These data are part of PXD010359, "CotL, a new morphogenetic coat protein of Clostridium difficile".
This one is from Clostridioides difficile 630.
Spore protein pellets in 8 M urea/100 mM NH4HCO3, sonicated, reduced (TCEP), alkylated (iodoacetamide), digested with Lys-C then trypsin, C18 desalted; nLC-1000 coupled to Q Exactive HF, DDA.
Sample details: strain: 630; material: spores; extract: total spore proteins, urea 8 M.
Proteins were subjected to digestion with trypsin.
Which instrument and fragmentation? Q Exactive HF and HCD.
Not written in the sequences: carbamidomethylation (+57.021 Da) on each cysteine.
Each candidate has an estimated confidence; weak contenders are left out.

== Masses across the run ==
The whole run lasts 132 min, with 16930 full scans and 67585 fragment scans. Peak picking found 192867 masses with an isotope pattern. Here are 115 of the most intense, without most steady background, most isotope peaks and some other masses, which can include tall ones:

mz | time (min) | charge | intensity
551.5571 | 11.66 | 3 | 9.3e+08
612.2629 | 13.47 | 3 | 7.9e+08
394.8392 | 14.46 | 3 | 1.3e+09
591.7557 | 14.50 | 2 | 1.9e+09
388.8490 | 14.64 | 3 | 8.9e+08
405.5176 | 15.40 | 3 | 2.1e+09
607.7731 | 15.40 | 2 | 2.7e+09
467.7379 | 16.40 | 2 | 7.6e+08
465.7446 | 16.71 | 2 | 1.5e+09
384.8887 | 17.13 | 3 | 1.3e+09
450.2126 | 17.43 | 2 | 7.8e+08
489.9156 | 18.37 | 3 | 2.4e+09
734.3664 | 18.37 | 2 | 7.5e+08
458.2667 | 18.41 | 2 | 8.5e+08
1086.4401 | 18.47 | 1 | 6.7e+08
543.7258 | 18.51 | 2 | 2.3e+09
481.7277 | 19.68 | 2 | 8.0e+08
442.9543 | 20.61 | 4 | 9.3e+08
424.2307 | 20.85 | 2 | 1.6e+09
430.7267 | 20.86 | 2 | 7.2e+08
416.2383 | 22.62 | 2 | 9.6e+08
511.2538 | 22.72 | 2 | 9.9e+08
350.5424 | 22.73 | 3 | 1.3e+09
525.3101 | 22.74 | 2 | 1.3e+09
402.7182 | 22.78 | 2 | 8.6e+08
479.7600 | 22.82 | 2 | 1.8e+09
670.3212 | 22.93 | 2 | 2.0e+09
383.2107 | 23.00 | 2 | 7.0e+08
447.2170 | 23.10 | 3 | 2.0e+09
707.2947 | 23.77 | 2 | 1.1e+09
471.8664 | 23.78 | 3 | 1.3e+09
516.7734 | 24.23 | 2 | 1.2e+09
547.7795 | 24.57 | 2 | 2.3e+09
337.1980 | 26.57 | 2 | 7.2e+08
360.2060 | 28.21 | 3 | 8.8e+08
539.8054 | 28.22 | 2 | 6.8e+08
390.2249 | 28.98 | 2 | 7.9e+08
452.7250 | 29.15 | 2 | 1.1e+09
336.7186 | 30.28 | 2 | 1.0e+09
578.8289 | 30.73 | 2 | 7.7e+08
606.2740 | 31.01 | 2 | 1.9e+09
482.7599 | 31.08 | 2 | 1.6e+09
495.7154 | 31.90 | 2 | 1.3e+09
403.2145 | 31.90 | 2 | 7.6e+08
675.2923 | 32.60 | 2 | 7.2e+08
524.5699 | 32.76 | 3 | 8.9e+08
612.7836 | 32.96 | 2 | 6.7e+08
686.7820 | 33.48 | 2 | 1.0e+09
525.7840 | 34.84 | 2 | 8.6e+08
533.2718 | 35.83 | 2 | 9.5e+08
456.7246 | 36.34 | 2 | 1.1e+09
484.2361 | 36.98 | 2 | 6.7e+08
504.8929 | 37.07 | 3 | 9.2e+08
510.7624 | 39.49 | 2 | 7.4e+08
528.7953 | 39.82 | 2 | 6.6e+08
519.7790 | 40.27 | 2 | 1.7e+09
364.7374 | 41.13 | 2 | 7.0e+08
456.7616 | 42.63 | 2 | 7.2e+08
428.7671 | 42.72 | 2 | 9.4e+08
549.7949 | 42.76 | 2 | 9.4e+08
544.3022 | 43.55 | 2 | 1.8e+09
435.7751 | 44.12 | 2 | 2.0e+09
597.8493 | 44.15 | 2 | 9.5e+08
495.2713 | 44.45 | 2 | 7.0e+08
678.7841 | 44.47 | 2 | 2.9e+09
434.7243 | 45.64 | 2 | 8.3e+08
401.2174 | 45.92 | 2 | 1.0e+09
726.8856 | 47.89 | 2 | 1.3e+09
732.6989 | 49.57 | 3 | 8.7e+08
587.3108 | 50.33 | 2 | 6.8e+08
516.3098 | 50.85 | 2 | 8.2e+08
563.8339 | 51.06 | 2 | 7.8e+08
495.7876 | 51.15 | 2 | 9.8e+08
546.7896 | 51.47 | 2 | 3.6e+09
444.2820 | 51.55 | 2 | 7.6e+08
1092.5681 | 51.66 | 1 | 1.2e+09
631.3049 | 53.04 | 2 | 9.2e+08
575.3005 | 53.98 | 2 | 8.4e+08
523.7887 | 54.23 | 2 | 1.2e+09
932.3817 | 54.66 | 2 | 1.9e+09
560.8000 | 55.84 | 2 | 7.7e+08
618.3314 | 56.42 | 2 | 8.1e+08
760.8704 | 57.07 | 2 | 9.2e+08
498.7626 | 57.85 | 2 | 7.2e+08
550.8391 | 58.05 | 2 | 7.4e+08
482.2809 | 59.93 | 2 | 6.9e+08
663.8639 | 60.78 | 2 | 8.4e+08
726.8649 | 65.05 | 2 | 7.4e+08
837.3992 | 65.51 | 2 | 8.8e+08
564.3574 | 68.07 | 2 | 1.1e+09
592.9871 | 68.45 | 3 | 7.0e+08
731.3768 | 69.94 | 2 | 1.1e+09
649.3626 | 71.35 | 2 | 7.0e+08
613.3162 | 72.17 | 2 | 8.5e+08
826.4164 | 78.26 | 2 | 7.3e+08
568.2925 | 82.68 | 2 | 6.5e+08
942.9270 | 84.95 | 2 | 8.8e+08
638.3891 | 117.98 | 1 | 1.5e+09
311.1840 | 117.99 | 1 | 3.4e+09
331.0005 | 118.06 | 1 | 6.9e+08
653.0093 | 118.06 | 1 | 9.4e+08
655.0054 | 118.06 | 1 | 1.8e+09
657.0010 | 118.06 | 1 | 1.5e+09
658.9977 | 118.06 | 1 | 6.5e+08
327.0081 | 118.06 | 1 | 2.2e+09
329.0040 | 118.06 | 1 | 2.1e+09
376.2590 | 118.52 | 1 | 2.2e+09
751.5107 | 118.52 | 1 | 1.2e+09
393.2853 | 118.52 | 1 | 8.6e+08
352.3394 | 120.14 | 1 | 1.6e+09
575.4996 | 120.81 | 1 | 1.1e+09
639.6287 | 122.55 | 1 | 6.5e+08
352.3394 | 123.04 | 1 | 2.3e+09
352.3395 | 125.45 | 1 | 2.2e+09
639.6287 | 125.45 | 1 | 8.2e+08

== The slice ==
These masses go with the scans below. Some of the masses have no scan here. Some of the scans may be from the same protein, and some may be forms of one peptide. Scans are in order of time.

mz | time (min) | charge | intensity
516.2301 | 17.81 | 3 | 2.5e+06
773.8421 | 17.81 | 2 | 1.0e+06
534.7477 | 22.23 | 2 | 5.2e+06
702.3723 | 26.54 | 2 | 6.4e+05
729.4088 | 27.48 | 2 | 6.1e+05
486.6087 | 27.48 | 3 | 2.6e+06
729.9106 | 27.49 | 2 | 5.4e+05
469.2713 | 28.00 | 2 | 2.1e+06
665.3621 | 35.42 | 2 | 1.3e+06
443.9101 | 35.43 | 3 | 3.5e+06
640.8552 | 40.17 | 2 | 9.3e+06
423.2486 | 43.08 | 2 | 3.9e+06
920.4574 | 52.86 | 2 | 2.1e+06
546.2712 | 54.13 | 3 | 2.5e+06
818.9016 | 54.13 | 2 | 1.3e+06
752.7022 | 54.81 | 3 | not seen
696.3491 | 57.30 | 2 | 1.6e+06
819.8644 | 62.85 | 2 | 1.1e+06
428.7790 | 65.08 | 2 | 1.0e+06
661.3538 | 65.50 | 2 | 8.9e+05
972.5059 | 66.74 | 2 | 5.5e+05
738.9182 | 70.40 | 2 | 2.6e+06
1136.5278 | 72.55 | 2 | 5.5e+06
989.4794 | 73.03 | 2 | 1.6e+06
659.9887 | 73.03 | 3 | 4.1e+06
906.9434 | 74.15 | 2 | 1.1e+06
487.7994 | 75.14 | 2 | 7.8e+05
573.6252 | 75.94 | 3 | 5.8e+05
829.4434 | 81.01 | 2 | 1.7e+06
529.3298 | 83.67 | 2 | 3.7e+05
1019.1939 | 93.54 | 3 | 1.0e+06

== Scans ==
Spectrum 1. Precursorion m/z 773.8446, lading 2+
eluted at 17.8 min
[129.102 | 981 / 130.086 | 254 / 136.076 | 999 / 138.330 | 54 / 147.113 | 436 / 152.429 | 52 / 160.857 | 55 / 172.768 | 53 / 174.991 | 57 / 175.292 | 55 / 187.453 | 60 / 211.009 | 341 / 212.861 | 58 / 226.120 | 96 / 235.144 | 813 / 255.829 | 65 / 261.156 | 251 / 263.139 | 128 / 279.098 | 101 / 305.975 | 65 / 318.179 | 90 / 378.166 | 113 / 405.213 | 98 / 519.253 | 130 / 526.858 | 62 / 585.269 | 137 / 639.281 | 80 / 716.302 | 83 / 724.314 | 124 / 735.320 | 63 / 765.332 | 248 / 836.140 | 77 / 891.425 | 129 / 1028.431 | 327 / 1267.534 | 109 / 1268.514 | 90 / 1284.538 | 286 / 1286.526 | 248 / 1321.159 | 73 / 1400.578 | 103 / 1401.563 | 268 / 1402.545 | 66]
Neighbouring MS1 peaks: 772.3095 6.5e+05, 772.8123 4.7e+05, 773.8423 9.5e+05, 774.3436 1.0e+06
Fragment matches: y1 +K 147.113; y2 +N 261.156; y3 +G 318.179; y4 +S 405.213; y5 +N 519.253; y7 +TD 735.320; y8 +R 891.425; y10^2 +YD 585.269; y11 +D 1284.538; y12^2 +Y 724.314; b2 +VY 263.139; b3 +D 378.166; b8 1028.431; b11 +NSG 1286.526; b12 +N 1400.578; y1-H2O 129.102; y1-NH3 130.086; y11-NH3 1267.534; b11-H2O 1268.514; a2 235.144; p-NH3^2 765.332; YD internal 279.098; imm(Y) 136.076
Proposed peptide: VYDYDRTDNSGNK
Chance of being right: 0.99
Source protein: mannose-6-phosphate isomerase (pmi, Q182H9)

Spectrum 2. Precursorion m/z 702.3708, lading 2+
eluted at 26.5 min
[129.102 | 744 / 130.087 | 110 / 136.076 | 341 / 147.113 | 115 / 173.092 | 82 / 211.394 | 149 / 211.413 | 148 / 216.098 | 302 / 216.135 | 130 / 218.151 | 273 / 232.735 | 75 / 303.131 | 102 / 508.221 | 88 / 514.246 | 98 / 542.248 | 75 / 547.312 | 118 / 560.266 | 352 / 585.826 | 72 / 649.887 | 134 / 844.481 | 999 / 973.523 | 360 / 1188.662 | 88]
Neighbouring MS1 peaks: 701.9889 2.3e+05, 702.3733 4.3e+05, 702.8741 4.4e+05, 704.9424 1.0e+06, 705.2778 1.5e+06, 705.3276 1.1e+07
Fragment matches: y1 +K 147.113; y2 +A 218.151; y5 +SEI 547.312; y8 +PTV 844.481; y9 +E 973.523; y11 +SK 1188.662; b2 +TN 216.098; b3 +S 303.131; b5 +KE 560.266; y1-H2O 129.102; y1-NH3 130.087; y11-H2O^2 585.826; SK internal 216.135
Proposed peptide: TNSKEPTVSEIAK
Chance of being right: 0.99
Source protein: RNA polymerase sigma factor (sigG, Q182X5)

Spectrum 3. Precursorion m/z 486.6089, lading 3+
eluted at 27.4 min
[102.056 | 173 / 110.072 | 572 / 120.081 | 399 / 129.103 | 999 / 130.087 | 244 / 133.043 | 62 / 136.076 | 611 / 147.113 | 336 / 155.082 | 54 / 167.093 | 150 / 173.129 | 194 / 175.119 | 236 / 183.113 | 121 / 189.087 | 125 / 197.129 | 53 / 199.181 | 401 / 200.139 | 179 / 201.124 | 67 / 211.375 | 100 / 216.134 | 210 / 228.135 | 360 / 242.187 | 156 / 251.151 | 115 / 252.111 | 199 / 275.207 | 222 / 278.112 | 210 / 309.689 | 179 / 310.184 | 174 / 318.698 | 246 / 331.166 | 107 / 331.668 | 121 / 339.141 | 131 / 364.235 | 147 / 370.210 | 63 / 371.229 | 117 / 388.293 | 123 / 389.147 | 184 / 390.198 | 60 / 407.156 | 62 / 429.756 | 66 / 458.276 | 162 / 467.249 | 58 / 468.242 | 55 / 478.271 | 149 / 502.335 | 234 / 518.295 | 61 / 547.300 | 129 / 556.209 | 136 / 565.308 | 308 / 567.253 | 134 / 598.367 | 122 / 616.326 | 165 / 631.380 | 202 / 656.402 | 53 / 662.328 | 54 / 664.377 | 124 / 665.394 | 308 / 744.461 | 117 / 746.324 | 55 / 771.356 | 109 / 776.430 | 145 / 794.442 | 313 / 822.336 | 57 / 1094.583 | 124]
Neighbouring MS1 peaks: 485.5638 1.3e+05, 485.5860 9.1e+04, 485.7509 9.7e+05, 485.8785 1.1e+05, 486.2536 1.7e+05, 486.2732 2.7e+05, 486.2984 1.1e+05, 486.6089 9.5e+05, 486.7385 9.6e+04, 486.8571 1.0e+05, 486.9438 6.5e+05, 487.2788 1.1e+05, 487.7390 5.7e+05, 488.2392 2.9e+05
Fragment matches: y1 +K 147.113; y2 +K 275.207; y3 +L 388.293; y4 +N 502.335; y5 +Y 665.394; y6 +E 794.442; y9 +NSV 1094.583; y10^2 +H 616.326; b3 +LIH 364.235; b5 +NS 565.308; b6 +V 664.377; y1-H2O 129.103; y1-NH3 130.087; y6-H2O 776.430; b5-H2O 547.300; a2 199.181; HNS internal 339.141; EYN-H2O internal 389.147; EYN internal 407.156; imm(E) 102.056; imm(H) 110.072; imm(Y) 136.076
Proposed peptide: LIHNSVEYNLKK
Chance of being right: 0.99
Source protein: mannose-6-phosphate isomerase (pmi, Q182H9)

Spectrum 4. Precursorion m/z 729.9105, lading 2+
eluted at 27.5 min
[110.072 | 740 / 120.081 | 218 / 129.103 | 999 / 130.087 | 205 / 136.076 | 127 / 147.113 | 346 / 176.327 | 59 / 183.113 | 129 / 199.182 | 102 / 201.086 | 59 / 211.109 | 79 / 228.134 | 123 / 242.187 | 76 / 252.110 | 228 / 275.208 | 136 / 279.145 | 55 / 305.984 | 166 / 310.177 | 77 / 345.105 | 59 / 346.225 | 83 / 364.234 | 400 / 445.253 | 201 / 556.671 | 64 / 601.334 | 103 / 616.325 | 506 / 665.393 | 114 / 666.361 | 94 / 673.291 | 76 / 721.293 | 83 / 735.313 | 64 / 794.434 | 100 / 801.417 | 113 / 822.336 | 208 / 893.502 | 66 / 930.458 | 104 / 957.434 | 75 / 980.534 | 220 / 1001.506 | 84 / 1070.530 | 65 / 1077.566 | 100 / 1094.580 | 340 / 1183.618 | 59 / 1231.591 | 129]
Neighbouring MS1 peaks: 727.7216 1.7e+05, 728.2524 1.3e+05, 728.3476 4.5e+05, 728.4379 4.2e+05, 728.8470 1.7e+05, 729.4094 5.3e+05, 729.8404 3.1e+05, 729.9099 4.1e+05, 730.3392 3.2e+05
Fragment matches: y1 +K 147.113; y2 +K 275.208; y5 +YNL 665.393; y6 +E 794.434; y7 +V 893.502; y8 +S 980.534; y9 +N 1094.580; y10^2 +H 616.325; b3 +LIH 364.234; b9 1070.530; b10 +L 1183.618; y1-H2O 129.103; y1-NH3 130.087; y9-NH3 1077.566; b3-H2O 346.225; a2 199.182; NL internal 228.134; LK internal 242.187; HN internal 252.110; imm(H) 110.072; imm(Y) 136.076
Proposed peptide: LIHNSVEYNLKK picked at isotope +1
Chance of being right: 0.99
Source protein: mannose-6-phosphate isomerase (pmi, Q182H9)

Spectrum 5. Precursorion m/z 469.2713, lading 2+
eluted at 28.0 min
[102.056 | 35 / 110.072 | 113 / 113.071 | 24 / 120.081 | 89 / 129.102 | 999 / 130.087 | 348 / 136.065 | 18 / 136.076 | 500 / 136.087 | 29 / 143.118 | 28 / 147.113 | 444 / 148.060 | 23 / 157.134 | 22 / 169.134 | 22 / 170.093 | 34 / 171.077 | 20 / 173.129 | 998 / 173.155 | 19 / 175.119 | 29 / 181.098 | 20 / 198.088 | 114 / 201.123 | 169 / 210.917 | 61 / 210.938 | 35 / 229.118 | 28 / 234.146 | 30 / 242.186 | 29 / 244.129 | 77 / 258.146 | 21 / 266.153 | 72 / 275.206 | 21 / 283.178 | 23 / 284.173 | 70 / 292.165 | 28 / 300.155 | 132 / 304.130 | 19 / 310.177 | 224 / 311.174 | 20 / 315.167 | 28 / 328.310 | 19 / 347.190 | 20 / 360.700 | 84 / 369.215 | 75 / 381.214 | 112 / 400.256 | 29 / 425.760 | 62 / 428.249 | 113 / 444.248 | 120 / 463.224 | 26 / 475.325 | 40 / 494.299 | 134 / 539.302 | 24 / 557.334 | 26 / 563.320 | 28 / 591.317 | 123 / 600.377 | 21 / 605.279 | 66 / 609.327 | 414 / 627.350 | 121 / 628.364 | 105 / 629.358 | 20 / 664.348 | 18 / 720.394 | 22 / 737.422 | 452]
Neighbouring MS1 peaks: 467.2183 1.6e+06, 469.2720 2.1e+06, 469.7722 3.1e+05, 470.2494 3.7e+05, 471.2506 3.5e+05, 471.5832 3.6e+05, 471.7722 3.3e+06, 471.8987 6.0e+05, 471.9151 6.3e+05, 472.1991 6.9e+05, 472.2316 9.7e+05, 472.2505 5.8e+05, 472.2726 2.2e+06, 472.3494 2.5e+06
Fragment matches: y1 +K 147.113; y2 +Y 310.177; y3 +A 381.214; y4 +I 494.299; y5 +D 609.327; y6 +K 737.422; y6^2 369.215; y7^2 +L 425.760; b2 +SL 201.123; b4 +KD 444.248; b5 +I 557.334; b6 +A 628.364; y1-H2O 129.102; y1-NH3 130.087; y2-H2O 292.165; y5-H2O 591.317; y6-NH3 720.394; y6-NH3^2 360.700; a2 173.129; a6 600.377; DI internal 229.118; LK internal 242.186; KD internal 244.129; DIA internal 300.155; KDIA internal 428.249; imm(Y) 136.076
Proposed peptide: SLKDIAYK
Chance of being right: 0.99
Source protein: RNA polymerase sigma factor (sigG, Q182X5)

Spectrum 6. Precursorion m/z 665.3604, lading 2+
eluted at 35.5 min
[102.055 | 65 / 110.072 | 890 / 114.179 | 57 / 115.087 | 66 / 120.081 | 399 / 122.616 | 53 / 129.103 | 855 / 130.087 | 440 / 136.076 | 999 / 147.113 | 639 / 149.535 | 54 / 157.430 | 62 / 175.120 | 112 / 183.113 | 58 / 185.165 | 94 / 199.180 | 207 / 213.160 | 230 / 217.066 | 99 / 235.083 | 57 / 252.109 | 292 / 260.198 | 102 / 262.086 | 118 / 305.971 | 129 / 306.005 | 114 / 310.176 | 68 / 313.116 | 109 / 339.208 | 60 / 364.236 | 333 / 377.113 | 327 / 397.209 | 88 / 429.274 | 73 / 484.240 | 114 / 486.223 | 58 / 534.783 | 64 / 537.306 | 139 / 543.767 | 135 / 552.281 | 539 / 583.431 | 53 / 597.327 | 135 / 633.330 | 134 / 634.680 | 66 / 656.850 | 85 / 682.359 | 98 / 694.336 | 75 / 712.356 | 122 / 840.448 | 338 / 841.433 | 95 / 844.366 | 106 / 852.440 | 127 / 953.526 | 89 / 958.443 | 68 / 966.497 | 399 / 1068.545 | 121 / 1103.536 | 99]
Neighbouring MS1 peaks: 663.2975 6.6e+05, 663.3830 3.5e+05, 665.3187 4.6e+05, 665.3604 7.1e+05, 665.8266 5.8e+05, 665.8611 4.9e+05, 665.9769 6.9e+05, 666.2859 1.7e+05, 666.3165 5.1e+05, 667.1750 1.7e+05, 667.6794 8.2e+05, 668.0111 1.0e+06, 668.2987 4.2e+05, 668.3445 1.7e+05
Relative to scan 3, this peptide measures about 128.10 Da lighter. Recurring here: scan 3's b3 and y1. Moved by the same mass, divided by the ion's charge: that scan's y3 to 260.198 (y2 here), y5 to 537.306 (y4 here), y9 to 966.497 (y8 here), y10^2 to 552.281 (y9^2 here).
Fragment matches: y1 +K 147.113; y2 +L 260.198; y4 +YN 537.306; y7 +SVE 852.440; y8 +N 966.497; y9^2 +H 552.281; b3 +LIH 364.236; y1-H2O 129.103; y1-NH3 130.087; y9-NH3^2 543.767; a2 199.180; p-NH3^2 656.850; HN internal 252.109; imm(E) 102.055; imm(H) 110.072; imm(Y) 136.076
Proposed peptide: LIHNSVEYNLK
Chance of being right: 0.90
Source protein: mannose-6-phosphate isomerase (pmi, Q182H9)
Likely also present: M[+15.9949]NDIKDLSSYK (2+, m/z 665.32): b2 262.086; y2 310.176; b3 377.113; y3 397.209; y4 484.240; y5 597.327; y6 712.356; y7 840.448

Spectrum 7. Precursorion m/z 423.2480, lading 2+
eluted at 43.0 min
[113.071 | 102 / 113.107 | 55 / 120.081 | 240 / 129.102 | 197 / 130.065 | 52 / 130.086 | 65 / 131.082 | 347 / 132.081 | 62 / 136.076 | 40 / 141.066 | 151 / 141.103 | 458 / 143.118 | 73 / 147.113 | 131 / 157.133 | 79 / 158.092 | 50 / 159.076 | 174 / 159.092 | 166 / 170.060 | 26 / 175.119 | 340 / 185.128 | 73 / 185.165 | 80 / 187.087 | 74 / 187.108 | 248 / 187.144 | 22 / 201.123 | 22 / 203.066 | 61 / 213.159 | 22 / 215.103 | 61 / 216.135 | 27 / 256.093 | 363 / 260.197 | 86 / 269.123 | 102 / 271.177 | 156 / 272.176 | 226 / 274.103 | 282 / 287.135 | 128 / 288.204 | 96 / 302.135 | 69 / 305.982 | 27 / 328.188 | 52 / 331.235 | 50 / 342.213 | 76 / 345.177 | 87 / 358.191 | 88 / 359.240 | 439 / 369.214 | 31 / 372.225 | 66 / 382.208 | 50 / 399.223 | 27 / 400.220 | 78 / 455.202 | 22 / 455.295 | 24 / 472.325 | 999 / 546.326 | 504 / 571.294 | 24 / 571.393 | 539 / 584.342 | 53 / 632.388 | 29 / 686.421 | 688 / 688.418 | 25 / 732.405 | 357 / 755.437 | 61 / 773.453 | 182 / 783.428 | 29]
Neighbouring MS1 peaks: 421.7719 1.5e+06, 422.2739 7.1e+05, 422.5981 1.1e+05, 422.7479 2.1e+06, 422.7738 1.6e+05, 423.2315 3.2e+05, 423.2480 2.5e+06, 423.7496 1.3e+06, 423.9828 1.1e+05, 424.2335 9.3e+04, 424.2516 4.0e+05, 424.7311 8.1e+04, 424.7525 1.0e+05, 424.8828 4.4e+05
Fragment matches: y1 +R 175.119; y2 +I 288.204; y3 +A 359.240; y4 +L 472.325; y5 +V 571.393; y6 +D 686.421; y7 +S 773.453; b2 +AS 159.076; b3 +D 274.103; y1-NH3 158.092; y2-NH3 271.177; y3-NH3 342.213; y4-NH3 455.295; y7-H2O 755.437; b2-H2O 141.066; b3-H2O 256.093; a2 131.082; LA-CO internal 157.133; LA internal 185.128; VL-CO internal 185.165; DV-CO internal 187.108; SD internal 203.066; VL internal 213.159; DV internal 215.103; SDV internal 302.135; DVL internal 328.188; DVLA internal 399.223
Proposed peptide: ASDVLAIR picked at isotope +1
Chance of being right: 0.90

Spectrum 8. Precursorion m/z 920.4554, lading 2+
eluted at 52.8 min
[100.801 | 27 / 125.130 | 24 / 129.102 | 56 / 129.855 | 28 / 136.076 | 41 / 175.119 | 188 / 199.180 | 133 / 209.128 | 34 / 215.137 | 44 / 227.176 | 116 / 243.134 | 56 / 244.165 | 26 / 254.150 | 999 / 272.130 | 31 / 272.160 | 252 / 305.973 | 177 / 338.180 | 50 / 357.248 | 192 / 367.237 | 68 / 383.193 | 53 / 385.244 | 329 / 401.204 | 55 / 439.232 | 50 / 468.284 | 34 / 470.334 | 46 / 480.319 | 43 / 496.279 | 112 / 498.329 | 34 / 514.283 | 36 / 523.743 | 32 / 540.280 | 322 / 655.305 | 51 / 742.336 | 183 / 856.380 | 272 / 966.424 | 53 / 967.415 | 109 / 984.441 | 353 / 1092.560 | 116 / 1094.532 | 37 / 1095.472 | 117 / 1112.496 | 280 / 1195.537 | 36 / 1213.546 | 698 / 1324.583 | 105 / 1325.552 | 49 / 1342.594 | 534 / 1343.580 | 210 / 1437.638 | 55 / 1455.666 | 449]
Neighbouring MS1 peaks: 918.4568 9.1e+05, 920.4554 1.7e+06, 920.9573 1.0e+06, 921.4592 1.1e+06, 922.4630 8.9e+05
Fragment matches: y1 +R 175.119; y2 +Y 338.180; y3 +T 439.232; y4 +T 540.280; y5 +D 655.305; y6 +S 742.336; y7 +N 856.380; y8 +Q 984.441; y9 +Q 1112.496; y10 +T 1213.546; y11 +E 1342.594; y12 +L 1455.666; b3 +GTL 272.160; b4 +I 385.244; b5 +L 498.329; y8-H2O 966.424; y8-NH3 967.415; y9-NH3 1095.472; y10-H2O 1195.537; y11-H2O 1324.583; y11-NH3 1325.552; b3-H2O 254.150; b4-H2O 367.237; b5-H2O 480.319; a3 244.165; a4 357.248; a5 470.334; LI-CO internal 199.180; TL internal 215.137; LI internal 227.176; LE internal 243.134; imm(Y) 136.076
Proposed peptide: GTLILETQQNSDTTYR
Chance of being right: 0.99
Source protein: mannose-6-phosphate isomerase (pmi, Q182H9)

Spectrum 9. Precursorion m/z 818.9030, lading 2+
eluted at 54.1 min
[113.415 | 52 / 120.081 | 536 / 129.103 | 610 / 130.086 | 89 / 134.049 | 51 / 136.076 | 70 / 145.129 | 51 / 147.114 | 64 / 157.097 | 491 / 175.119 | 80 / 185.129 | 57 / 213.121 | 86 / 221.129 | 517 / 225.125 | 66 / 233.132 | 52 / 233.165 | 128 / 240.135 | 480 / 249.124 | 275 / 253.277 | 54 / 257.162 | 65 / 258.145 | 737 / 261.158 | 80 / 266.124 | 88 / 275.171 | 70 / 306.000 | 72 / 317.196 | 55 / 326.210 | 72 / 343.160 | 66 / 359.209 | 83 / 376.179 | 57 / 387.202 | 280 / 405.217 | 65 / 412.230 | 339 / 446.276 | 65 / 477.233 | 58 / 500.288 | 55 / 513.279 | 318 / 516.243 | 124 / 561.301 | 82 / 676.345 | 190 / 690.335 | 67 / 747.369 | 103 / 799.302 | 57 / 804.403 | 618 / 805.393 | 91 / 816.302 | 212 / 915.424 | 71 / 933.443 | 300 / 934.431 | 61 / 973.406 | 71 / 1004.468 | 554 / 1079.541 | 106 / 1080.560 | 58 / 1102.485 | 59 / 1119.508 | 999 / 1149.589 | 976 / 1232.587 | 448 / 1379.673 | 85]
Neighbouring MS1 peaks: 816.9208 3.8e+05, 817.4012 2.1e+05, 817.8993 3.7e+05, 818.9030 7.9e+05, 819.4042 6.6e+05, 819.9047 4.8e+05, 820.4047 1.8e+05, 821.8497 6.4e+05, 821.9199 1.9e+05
Fragment matches: y1 +K 147.114; y2 +Q 275.171; y3 +H 412.230; y4 +T 513.279; y5 +Y 676.345; y6 +A 747.369; y7 +G 804.403; y8 +E 933.443; y9 +A 1004.468; y10 +D 1119.508; y11 +L 1232.587; y12 +F 1379.673; y12^2 690.335; b2 +GV 157.097; b3 +T 258.145; b4 +F 405.217; y1-NH3 130.086; y2-H2O 257.162; y8-H2O 915.424; y10-NH3 1102.485; b3-H2O 240.135; b4-H2O 387.202; b5-H2O 500.288; a2 129.103; TF-CO internal 221.129; FL-CO internal 233.165; TF internal 249.124; FL internal 261.158; HQ internal 266.124; TFLD internal 477.233; imm(F) 120.081; imm(Y) 136.076
Proposed peptide: GVTFLDAEGAYTHQK
Chance of being right: 0.99
Source protein: Membrane protein (CD630_14410, Q18BW1)

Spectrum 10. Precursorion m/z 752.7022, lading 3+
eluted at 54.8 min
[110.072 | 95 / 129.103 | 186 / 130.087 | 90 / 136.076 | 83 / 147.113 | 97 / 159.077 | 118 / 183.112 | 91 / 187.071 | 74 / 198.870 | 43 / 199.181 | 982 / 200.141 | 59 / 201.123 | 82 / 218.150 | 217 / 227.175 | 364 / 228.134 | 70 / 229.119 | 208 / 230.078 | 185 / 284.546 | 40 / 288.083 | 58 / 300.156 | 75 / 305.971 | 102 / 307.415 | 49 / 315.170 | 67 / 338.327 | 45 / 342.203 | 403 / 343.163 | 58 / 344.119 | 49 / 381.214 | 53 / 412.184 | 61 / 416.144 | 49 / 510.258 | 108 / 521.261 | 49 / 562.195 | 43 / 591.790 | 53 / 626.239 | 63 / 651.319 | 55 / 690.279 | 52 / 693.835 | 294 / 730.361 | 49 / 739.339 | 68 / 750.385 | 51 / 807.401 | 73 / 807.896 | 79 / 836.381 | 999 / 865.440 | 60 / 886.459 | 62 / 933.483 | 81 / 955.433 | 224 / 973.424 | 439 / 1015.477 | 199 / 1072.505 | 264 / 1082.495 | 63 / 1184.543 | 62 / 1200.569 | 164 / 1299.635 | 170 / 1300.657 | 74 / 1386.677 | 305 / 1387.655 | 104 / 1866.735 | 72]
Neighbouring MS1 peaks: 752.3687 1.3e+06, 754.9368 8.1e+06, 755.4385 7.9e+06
Fragment matches: y1 +K 147.113; y2 +A 218.150; y3 +Y 381.214; y4 +E 510.258; y7 +PND 836.381; y9 +VH 1072.505; y10 +Q 1200.569; y11 +V 1299.635; y12 +S 1386.677; y12^2 693.835; y13^2 +L 750.385; y14^2 +N 807.401; b2 +IL 227.175; b3 +D 342.203; y1-H2O 129.103; y1-NH3 130.087; y2-H2O 200.141; y2-NH3 201.123; y8-H2O 955.433; y10-H2O^2 591.790; a2 199.181; DA-CO internal 159.077; DA internal 187.071; NL internal 228.134; LD internal 229.119; ND internal 230.078; LDA internal 300.156; NLS internal 315.170; DNL internal 343.163; NDN internal 344.119; DAND internal 416.144; imm(H) 110.072; imm(Y) 136.076; y14^2 isotope 807.896
Proposed peptide: ILDANDNLSVQVHPNDEYAK picked at isotope +1
Chance of being right: 0.80
Close rivals: ILDAN[+0.9840]DNLSVQVHPNDEYAK - 0.10; ILDANDN[+0.9840]LSVQVHPNDEYAK - 0.05
Deamidation and a 13C precursor both add about 1 Da.
Source protein: mannose-6-phosphate isomerase (pmi, Q182H9)

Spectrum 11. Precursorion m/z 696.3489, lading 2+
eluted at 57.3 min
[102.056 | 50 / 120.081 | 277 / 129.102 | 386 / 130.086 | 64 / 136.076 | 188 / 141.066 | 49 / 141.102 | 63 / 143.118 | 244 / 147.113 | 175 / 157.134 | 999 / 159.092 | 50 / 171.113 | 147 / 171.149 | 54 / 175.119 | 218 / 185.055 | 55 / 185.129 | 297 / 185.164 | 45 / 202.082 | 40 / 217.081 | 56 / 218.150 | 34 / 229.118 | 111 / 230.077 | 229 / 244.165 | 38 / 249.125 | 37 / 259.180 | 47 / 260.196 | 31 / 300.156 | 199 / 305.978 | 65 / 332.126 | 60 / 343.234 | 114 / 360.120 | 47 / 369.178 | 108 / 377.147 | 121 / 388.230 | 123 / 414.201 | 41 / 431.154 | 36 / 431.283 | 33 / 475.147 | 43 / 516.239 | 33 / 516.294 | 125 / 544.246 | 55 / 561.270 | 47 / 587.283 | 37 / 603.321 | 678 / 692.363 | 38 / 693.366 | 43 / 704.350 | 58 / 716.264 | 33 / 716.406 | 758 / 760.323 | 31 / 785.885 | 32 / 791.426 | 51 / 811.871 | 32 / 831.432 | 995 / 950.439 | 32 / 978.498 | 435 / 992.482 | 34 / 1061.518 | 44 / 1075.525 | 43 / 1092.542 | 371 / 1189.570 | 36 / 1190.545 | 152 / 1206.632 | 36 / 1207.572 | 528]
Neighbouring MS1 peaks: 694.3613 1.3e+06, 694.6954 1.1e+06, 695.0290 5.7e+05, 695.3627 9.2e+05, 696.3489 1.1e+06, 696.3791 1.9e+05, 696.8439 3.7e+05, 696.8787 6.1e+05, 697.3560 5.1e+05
Fragment matches: y1 +R 175.119; y3 +NV 388.230; y4 +Q 516.294; y5 +S 603.321; y6 +L 716.406; y7 +D 831.432; y8 +F 978.498; y9 +N 1092.542; y10 +D 1207.572; b2 +AI 185.129; b3 +D 300.156; b4 +N 414.201; b5 +F 561.270; y9-NH3 1075.525; y10-H2O 1189.570; y10-NH3 1190.545; b5-NH3 544.246; a2 157.134; DN-CO internal 202.082; ID internal 229.118; DN internal 230.077; DNF internal 377.147; imm(F) 120.081
Proposed peptide: AIDNFDLSQNVR
Chance of being right: 0.99
Source protein: RNA polymerase sigma factor (sigG, Q182X5)

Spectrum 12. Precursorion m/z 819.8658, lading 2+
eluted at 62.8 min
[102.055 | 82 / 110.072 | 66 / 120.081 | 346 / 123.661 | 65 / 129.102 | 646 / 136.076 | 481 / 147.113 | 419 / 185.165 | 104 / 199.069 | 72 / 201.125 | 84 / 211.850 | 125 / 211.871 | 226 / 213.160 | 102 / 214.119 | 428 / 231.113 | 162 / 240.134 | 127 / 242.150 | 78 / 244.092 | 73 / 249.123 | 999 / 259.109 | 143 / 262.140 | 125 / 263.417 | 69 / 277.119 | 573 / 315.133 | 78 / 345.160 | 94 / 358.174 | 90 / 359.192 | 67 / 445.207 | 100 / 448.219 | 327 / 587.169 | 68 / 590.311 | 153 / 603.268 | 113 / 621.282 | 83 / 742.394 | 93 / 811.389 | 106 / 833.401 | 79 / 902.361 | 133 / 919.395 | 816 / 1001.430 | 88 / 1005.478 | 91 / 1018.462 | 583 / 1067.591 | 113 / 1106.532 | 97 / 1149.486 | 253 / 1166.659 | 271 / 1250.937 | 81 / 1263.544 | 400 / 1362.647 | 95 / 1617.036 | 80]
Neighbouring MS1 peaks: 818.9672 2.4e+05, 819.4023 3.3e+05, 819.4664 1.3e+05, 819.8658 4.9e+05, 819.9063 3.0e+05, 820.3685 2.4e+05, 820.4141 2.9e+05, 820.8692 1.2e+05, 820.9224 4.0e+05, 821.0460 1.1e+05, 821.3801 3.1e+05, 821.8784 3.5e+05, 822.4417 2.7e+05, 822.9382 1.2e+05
Fragment matches: y1 +K 147.113; y2 +D 262.140; y3 +W 448.219; y7 919.395; y8 +V 1018.462; y10 +NM 1263.544; b2 +EF 277.119; y1-H2O 129.102; y7-NH3 902.361; y8-NH3 1001.430; b2-H2O 259.109; b3-H2O 358.174; a1 102.055; a2 249.123; VN internal 214.119; NE internal 244.092; VNM internal 345.160; imm(F) 120.081
Proposed peptide: EFVNMVNNNEWDK
Chance of being right: 0.99
Source protein: mannose-6-phosphate isomerase (pmi, Q182H9)

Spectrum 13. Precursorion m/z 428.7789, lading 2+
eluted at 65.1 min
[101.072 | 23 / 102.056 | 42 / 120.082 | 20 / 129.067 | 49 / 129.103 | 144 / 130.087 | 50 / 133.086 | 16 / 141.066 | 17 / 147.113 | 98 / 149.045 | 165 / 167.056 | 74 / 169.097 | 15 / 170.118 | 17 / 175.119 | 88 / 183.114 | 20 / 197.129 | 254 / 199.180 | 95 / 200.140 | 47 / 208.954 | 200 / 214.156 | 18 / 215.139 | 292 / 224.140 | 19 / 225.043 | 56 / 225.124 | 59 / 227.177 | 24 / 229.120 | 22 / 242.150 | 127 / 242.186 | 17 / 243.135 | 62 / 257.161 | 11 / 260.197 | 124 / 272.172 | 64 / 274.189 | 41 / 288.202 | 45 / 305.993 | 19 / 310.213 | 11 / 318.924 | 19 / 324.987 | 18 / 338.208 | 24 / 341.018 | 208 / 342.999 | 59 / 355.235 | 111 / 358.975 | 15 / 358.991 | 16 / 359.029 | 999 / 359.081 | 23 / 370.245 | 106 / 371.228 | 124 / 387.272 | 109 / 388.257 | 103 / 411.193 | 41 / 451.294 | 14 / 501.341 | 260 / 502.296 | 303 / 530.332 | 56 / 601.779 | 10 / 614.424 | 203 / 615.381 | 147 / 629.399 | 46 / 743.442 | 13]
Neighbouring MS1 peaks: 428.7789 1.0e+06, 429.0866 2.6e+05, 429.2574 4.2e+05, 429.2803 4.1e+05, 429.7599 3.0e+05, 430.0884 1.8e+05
Fragment matches: y1 +K 147.113; y2 +I 260.197; y3 +Q 388.257; y4 +L 501.341; y5 +L 614.424; b2 +EL 243.135; y1-H2O 129.103; y1-NH3 130.087; y2-H2O 242.186; y3-H2O 370.245; y3-NH3 371.228; b2-H2O 225.124; b3-H2O 338.208; b4-H2O 451.294; a1 102.056; a2 215.139; LLQ internal 355.235; imm(Q) 101.072
Proposed peptide: ELLLQIK
Chance of being right: 0.98
Source protein: RNA polymerase sigma factor (sigG, Q182X5)

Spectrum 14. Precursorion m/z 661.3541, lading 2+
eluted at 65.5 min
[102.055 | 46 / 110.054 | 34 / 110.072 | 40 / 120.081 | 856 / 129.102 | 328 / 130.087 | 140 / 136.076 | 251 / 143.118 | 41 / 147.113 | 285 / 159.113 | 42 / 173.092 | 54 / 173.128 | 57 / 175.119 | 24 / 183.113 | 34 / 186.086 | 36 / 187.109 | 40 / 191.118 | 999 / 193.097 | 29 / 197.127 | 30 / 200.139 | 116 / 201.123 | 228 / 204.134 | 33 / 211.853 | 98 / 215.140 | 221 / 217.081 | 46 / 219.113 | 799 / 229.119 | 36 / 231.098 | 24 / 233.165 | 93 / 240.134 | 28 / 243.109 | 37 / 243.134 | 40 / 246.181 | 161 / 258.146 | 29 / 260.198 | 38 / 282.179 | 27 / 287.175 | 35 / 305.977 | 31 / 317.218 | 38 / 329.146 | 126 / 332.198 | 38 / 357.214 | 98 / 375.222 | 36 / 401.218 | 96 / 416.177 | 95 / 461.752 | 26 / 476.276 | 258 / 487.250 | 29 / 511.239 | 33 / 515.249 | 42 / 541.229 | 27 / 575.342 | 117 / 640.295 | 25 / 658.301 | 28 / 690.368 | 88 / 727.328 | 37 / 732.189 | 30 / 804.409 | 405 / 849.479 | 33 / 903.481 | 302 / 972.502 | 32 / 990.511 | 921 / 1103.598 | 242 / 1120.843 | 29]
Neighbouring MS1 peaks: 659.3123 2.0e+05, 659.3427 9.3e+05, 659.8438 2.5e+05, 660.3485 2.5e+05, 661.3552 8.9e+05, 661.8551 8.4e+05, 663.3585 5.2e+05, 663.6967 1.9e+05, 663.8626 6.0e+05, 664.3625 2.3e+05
Fragment matches: y1 +K 147.113; y2 +V 246.181; y3 +E 375.222; y4 +T 476.276; y5 +V 575.342; y6 +D 690.368; y7 +N 804.409; y8 +V 903.481; y9 +S 990.511; y10 +I 1103.598; b2 +AF 219.113; b3 +I 332.198; y1-H2O 129.102; y1-NH3 130.087; y3-H2O 357.214; y9-H2O 972.502; y9-NH3^2 487.250; b4-H2O 401.218; a2 191.118; SV-CO internal 159.113; IS-CO internal 173.128; IS-H2O internal 183.113; SV internal 187.109; IS internal 201.123; EV internal 229.119; TE internal 231.098; VND internal 329.146; SVND internal 416.177; imm(E) 102.055; imm(F) 120.081
Proposed peptide: AFISVNDVTEVK
Chance of being right: 0.99
Source protein: Membrane protein (CD630_14410, Q18BW1)

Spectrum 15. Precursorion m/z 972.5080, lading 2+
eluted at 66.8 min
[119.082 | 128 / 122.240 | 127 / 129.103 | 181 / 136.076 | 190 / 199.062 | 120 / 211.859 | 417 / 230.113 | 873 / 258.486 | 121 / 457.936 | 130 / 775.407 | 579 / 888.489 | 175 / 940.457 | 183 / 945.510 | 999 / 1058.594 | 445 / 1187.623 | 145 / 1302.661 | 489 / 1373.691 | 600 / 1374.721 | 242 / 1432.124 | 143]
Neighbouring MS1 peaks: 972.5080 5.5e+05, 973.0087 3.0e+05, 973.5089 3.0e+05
Fragment matches: y7 775.407; y8 +I 888.489; y9 +G 945.510; y10 +I 1058.594; y12 +DE 1302.661; y13 +A 1373.691; b2 +TQ 230.113
Proposed peptide: TQIEVADEIGISQAQVSR
Chance of being right: 0.90
Source protein: RNA polymerase sigma factor (sigG, Q182X5)

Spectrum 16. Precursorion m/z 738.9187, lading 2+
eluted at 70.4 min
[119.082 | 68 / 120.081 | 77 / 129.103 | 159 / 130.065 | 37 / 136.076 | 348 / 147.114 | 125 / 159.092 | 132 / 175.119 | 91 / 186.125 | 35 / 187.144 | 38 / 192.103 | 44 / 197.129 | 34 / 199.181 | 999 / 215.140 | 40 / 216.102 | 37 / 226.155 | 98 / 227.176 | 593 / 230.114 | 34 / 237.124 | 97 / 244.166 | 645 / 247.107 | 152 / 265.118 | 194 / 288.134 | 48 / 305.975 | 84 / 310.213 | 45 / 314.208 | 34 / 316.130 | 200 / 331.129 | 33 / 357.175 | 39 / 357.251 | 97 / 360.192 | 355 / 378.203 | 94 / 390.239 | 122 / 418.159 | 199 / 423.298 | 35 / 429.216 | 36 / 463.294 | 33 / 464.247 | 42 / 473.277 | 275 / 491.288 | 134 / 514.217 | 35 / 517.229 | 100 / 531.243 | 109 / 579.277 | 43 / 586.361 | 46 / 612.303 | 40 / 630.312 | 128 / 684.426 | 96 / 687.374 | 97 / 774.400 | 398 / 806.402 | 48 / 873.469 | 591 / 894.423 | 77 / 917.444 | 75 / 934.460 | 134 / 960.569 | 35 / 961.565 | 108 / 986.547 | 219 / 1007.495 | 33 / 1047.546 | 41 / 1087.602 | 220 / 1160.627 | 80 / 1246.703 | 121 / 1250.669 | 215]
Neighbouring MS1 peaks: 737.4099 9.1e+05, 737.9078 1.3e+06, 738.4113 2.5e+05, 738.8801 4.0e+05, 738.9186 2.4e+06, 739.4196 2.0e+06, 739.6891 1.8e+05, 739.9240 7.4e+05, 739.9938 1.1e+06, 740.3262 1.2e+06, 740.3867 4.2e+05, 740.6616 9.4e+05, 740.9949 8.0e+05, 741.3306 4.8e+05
Fragment matches: y1 +K 147.114; y2 +P 244.166; y3 +I 357.251; y6 +SNE 687.374; y7 +S 774.400; y8 +V 873.469; y9 +I 986.547; y10 +T 1087.602; y11 +Y 1250.669; b2 +II 227.176; b3 +Y 390.239; b4 +T 491.288; y1-H2O 129.103; y2-H2O 226.155; b4-H2O 473.277; b5-H2O 586.361; a2 199.181; a4 463.294; TI-CO internal 187.144; TI-H2O internal 197.129; TI internal 215.140; YT-CO internal 237.124; YT-H2O internal 247.107; YT internal 265.118; TIV internal 314.208; NEI internal 357.175; IYT-H2O internal 360.192; IYT internal 378.203; SSNE internal 418.159; imm(Y) 136.076
Proposed peptide: IIYTIVSSNEIPK
Chance of being right: 0.99
Source protein: Membrane protein (CD630_14410, Q18BW1)
Likely also present: WELLQQVDTSTR (2+, m/z 738.38): y1 175.119; b2 316.130; b3 429.216; y4 464.247; y5 579.277; y7 806.402; y8 934.460; y9 1047.546; y10 1160.627

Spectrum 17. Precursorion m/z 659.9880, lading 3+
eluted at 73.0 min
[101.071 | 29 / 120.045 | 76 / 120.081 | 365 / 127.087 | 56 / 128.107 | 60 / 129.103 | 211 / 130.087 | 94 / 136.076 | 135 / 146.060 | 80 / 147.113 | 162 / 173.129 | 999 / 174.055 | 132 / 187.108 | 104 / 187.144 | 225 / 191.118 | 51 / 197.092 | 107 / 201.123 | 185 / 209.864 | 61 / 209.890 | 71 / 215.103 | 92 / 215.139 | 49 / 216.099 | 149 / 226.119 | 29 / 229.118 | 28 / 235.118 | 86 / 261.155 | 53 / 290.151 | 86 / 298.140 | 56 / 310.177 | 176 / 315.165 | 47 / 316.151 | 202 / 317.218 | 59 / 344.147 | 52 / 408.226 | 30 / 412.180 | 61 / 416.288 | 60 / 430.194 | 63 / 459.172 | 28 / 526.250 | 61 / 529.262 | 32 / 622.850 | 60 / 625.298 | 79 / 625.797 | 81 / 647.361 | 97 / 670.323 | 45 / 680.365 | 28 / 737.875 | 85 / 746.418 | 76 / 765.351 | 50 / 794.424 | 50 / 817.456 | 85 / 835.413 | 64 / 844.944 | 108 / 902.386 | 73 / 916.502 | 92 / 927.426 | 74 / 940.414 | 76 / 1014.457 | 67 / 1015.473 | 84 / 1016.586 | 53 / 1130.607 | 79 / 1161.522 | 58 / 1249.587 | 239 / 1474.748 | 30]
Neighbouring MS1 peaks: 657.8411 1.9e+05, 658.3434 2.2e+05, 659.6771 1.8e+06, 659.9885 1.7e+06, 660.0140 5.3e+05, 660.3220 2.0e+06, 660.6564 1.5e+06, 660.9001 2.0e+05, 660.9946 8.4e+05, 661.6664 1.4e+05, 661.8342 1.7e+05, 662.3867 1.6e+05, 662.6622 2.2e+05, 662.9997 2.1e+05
Fragment matches: y1 +K 147.113; y2 +Y 310.177; y4 +TD 526.250; y7 +NFD 902.386; y8 +I 1015.473; y10 +PH 1249.587; y10^2 625.298; b2 +SI 201.123; b3 +D 316.151; y1-H2O 129.103; y1-NH3 130.087; b3-H2O 298.140; a2 173.129; DV-CO internal 187.108; DV internal 215.103; TN internal 216.099; ID internal 229.118; PH internal 235.118; VTN internal 315.165; DVTN internal 430.194; imm(F) 120.081; imm(Y) 136.076; y10^2 isotope 625.797
Proposed peptide: SIDVTNVPHINFDTDYK
Chance of being right: 0.99
Source protein: mannose-6-phosphate isomerase (pmi, Q182H9)

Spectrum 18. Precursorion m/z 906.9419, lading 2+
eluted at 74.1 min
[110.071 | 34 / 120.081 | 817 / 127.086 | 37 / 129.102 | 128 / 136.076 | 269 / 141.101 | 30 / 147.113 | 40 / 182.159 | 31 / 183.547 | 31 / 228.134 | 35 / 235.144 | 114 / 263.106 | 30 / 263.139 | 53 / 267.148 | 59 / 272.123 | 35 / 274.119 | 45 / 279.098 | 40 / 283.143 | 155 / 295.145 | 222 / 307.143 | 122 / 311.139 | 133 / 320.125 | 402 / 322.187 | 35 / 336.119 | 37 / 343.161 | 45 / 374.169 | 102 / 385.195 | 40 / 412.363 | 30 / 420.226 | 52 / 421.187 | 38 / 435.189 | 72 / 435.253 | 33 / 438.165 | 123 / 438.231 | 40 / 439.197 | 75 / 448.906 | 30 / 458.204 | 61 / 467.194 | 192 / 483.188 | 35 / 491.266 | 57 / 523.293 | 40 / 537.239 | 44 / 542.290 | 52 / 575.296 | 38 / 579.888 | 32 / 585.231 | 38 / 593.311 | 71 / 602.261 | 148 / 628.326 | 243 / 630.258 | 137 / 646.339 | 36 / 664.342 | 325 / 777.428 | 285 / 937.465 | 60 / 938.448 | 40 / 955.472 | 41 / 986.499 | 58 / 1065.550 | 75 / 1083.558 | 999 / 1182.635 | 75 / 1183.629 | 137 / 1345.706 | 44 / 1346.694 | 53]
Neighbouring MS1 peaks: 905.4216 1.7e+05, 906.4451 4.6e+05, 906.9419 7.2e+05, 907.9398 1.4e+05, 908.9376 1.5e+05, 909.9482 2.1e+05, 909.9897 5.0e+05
Fragment matches: y1 +K 147.113; y2 +C 307.143; y3 +I 420.226; y4 +A 491.266; y5 +H 628.326; y9 986.499; y10 +P 1083.558; y10^2 542.290; y11 +V 1182.635; y12 +Y 1345.706; b3 +GDF 320.125; b4 +F 467.194; b5 +Y 630.258; y1-H2O 129.102; y10-H2O 1065.550; y12-H2O^2 664.342; a4 439.197; a5 602.261; YV-CO internal 235.144; YV internal 263.139; FF-CO internal 267.148; FY-CO internal 283.143; FF internal 295.145; FY internal 311.139; IHA internal 322.187; PSGT internal 343.161; imm(H) 110.071; imm(F) 120.081; imm(Y) 136.076; y11 isotope 1183.629
Proposed peptide: GDFFYVPSGTIHAICK picked at isotope +1
Chance of being right: 0.99
Source protein: mannose-6-phosphate isomerase (pmi, Q182H9)

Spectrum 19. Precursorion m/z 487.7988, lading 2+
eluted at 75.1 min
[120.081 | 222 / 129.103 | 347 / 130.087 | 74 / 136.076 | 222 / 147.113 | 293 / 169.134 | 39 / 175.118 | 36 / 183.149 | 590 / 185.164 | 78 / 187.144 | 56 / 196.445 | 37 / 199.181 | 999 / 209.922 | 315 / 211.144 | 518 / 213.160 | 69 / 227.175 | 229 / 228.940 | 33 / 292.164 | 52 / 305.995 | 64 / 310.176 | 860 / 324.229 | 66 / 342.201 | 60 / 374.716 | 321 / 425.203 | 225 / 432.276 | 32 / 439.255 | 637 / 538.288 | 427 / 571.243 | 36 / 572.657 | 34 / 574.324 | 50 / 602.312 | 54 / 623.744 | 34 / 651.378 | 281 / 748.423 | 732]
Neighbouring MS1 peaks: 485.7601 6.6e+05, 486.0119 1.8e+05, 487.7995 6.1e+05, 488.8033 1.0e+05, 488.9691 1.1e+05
Fragment matches: y1 +K 147.113; y2 +Y 310.176; y3 +D 425.203; y4 +I 538.288; y5 +L 651.378; y6 +P 748.423; y6^2 374.716; b2 +LL 227.175; b3 +P 324.229; y1-H2O 129.103; y1-NH3 130.087; y2-H2O 292.164; a2 199.181; LP-CO internal 183.149; LP internal 211.144; LID internal 342.201; PLID internal 439.255; imm(Y) 136.076
Proposed peptide: LLPLIDYK
Chance of being right: 0.99
Source protein: FAD:protein FMN transferase (CD630_24830, Q182H0)

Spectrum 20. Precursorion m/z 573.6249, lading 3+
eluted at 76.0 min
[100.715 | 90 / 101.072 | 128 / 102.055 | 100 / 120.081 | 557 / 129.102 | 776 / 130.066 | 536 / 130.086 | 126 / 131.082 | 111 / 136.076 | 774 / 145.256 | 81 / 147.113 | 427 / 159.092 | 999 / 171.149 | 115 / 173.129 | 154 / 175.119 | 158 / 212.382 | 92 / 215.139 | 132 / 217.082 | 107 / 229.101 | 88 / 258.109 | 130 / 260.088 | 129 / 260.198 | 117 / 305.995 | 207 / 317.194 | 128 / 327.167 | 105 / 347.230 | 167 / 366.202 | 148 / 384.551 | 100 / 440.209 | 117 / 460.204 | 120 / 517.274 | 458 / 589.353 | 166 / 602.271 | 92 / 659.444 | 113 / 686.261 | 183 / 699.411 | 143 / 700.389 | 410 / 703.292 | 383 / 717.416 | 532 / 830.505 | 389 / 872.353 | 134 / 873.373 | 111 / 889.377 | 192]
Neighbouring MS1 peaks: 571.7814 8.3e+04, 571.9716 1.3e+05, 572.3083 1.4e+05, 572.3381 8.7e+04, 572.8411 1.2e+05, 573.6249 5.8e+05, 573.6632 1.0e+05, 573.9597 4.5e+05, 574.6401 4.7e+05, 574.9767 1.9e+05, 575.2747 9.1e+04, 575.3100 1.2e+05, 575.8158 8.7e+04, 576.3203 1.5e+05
Fragment matches: y1 +K 147.113; y2 +L 260.198; y3 +S 347.230; y5 +EI 589.353; y6 +Q 717.416; y7 +L 830.505; b4 460.204; b6 +EN 703.292; b7 +W 889.377; y1-H2O 129.102; y1-NH3 130.086; y6-H2O 699.411; y6-NH3 700.389; b3-H2O 327.167; b6-NH3 686.261; DT internal 217.082; QE internal 258.109; imm(Q) 101.072; imm(E) 102.055; imm(W) 159.092
Proposed peptide: KDTDENWLQEISLK
Chance of being right: 0.99
Source protein: RNA polymerase sigma factor (sigG, Q182X5)

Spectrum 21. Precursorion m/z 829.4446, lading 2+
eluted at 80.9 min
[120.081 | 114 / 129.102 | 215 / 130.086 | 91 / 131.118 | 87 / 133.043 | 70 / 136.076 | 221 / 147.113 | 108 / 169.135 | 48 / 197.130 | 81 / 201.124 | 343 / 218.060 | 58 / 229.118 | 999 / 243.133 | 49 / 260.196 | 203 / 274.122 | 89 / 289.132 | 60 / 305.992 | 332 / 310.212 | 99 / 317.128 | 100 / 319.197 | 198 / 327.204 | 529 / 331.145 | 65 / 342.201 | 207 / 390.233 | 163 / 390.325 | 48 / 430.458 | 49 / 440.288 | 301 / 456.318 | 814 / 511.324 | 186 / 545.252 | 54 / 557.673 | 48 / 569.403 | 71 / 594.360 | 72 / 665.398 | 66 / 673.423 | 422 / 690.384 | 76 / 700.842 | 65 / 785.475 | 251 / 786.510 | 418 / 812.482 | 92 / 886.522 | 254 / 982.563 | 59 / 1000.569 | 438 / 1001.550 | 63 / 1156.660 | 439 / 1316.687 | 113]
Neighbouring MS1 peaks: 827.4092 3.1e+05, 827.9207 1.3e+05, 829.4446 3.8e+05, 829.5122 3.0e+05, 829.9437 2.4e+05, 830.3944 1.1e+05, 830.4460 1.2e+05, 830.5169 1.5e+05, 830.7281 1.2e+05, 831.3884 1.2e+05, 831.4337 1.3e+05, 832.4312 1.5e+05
Fragment matches: y1 +K 147.113; y2 +L 260.196; y4 +PV 456.318; y5 +L 569.403; y7 +SE 785.475; y8 +T 886.522; y9 +N 1000.569; y11 +GV 1156.660; y12 +C 1316.687; b2 +VE 229.118; b3 +I 342.201; y1-H2O 129.102; y1-NH3 130.086; y9-H2O 982.563; a2 201.124; PV-CO internal 169.135; PV internal 197.130; CG internal 218.060; EI internal 243.133; IC internal 274.122; LPV internal 310.212; CGV internal 317.128; ICG internal 331.145; imm(C(cam)) 133.043
Proposed peptide: VEICGVNTSELPVLK
Chance of being right: 0.99
Source protein: RNA polymerase sigma factor (sigG, Q182X5)

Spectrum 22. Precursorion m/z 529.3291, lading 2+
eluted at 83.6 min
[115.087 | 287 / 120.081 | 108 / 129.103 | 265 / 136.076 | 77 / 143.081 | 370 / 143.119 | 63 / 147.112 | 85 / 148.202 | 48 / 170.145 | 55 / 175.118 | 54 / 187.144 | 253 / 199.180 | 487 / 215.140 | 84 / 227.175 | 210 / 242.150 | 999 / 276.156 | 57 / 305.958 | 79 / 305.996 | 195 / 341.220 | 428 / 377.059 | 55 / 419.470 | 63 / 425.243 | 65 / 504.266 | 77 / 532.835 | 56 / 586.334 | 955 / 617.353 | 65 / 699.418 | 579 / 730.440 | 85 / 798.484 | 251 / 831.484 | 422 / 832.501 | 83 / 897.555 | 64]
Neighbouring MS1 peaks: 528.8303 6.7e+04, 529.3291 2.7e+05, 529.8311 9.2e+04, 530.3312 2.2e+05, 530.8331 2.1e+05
Fragment matches: y1 +K 147.112; y2 +E 276.156; y4 +DL 504.266; y5 +L 617.353; y6 +L 730.440; y7 +T 831.484; b2 +II 227.175; y1-H2O 129.103; a2 199.180
Proposed peptide: IITLLDLEK
Chance of being right: 0.95
Source protein: Purine-binding chemotaxis protein CheW (cheW, Q188Y3)

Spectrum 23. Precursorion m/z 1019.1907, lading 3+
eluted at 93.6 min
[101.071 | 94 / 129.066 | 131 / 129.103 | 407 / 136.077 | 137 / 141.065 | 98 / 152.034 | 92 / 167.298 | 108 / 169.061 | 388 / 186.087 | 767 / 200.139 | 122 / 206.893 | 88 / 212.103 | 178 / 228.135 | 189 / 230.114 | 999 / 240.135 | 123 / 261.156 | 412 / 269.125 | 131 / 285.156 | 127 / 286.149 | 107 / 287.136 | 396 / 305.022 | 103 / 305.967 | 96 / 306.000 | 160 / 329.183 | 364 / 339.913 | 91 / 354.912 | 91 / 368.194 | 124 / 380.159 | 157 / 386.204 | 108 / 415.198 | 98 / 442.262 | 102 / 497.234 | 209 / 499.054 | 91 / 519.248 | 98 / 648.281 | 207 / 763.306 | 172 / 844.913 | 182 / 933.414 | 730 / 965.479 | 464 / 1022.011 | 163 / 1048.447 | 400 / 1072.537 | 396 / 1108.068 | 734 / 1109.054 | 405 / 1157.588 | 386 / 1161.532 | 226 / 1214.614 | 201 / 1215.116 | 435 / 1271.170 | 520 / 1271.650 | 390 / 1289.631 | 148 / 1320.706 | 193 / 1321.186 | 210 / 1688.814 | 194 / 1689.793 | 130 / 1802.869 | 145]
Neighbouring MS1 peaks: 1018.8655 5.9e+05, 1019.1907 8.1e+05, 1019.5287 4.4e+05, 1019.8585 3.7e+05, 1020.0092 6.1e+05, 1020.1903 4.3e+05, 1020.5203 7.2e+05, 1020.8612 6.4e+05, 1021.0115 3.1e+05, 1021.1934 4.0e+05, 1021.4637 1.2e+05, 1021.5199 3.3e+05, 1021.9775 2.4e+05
Fragment matches: no ion series assigned
Proposed peptide: none found

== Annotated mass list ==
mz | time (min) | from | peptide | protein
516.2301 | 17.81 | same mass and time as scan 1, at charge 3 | VYDYDRTDNSGNK | pmi
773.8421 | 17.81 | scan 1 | VYDYDRTDNSGNK | pmi
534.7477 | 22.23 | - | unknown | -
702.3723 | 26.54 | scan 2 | TNSKEPTVSEIAK | sigG
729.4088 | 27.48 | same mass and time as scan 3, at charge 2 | LIHNSVEYNLKK | pmi
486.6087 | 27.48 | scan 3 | LIHNSVEYNLKK | pmi
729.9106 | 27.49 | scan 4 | LIHNSVEYNLKK picked at isotope +1 | pmi
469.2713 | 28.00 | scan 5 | SLKDIAYK | sigG
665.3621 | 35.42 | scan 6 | LIHNSVEYNLK | pmi
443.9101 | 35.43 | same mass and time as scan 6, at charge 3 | LIHNSVEYNLK | pmi
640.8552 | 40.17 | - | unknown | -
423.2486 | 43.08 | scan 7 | ASDVLAIR picked at isotope +1 | -
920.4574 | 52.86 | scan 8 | GTLILETQQNSDTTYR | pmi
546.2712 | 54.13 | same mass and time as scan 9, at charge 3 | GVTFLDAEGAYTHQK | Membrane protein (Q18BW1)
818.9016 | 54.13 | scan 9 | GVTFLDAEGAYTHQK | Membrane protein (Q18BW1)
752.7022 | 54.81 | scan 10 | ILDANDNLSVQVHPNDEYAK picked at isotope +1 (uncertain) | pmi
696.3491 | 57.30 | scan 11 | AIDNFDLSQNVR | sigG
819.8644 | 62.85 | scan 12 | EFVNMVNNNEWDK | pmi
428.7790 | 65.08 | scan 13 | ELLLQIK | sigG
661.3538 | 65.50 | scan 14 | AFISVNDVTEVK | Membrane protein (Q18BW1)
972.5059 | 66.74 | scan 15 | TQIEVADEIGISQAQVSR | sigG
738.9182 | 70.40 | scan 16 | IIYTIVSSNEIPK | Membrane protein (Q18BW1)
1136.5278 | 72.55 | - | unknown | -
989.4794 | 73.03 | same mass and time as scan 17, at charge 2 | SIDVTNVPHINFDTDYK | pmi
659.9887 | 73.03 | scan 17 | SIDVTNVPHINFDTDYK | pmi
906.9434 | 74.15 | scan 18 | GDFFYVPSGTIHAICK picked at isotope +1 | pmi
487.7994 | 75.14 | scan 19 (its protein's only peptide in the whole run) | LLPLIDYK | FAD:protein FMN transferase (Q182H0) (rests on one peptide)
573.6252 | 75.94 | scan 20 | KDTDENWLQEISLK | sigG
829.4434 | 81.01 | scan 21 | VEICGVNTSELPVLK | sigG
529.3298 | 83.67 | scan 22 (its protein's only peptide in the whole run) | IITLLDLEK | cheW (rests on one peptide)
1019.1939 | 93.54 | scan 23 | unknown | -

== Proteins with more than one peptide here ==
- Scans 1, 3, 4, 6, 8, 10, 12, 17 and 18: 8 peptides of mannose-6-phosphate isomerase (pmi, Q182H9). These scans cover residues 84-103, 138-150, 160-204, 212-228 and 277-288 of its 314 residues.
- Scans 2, 5, 11, 13, 15, 20 and 21: 7 peptides of RNA polymerase sigma factor (sigG, Q182X5). These scans cover residues 6-20, 26-32, 78-89, 117-124, 135-147, 191-204 and 227-244 of its 257 residues.
- Scans 9, 14 and 16: 3 peptides of Membrane protein (CD630_14410, Q18BW1). These scans cover residues 227-241, 244-256 and 268-279 of its 288 residues.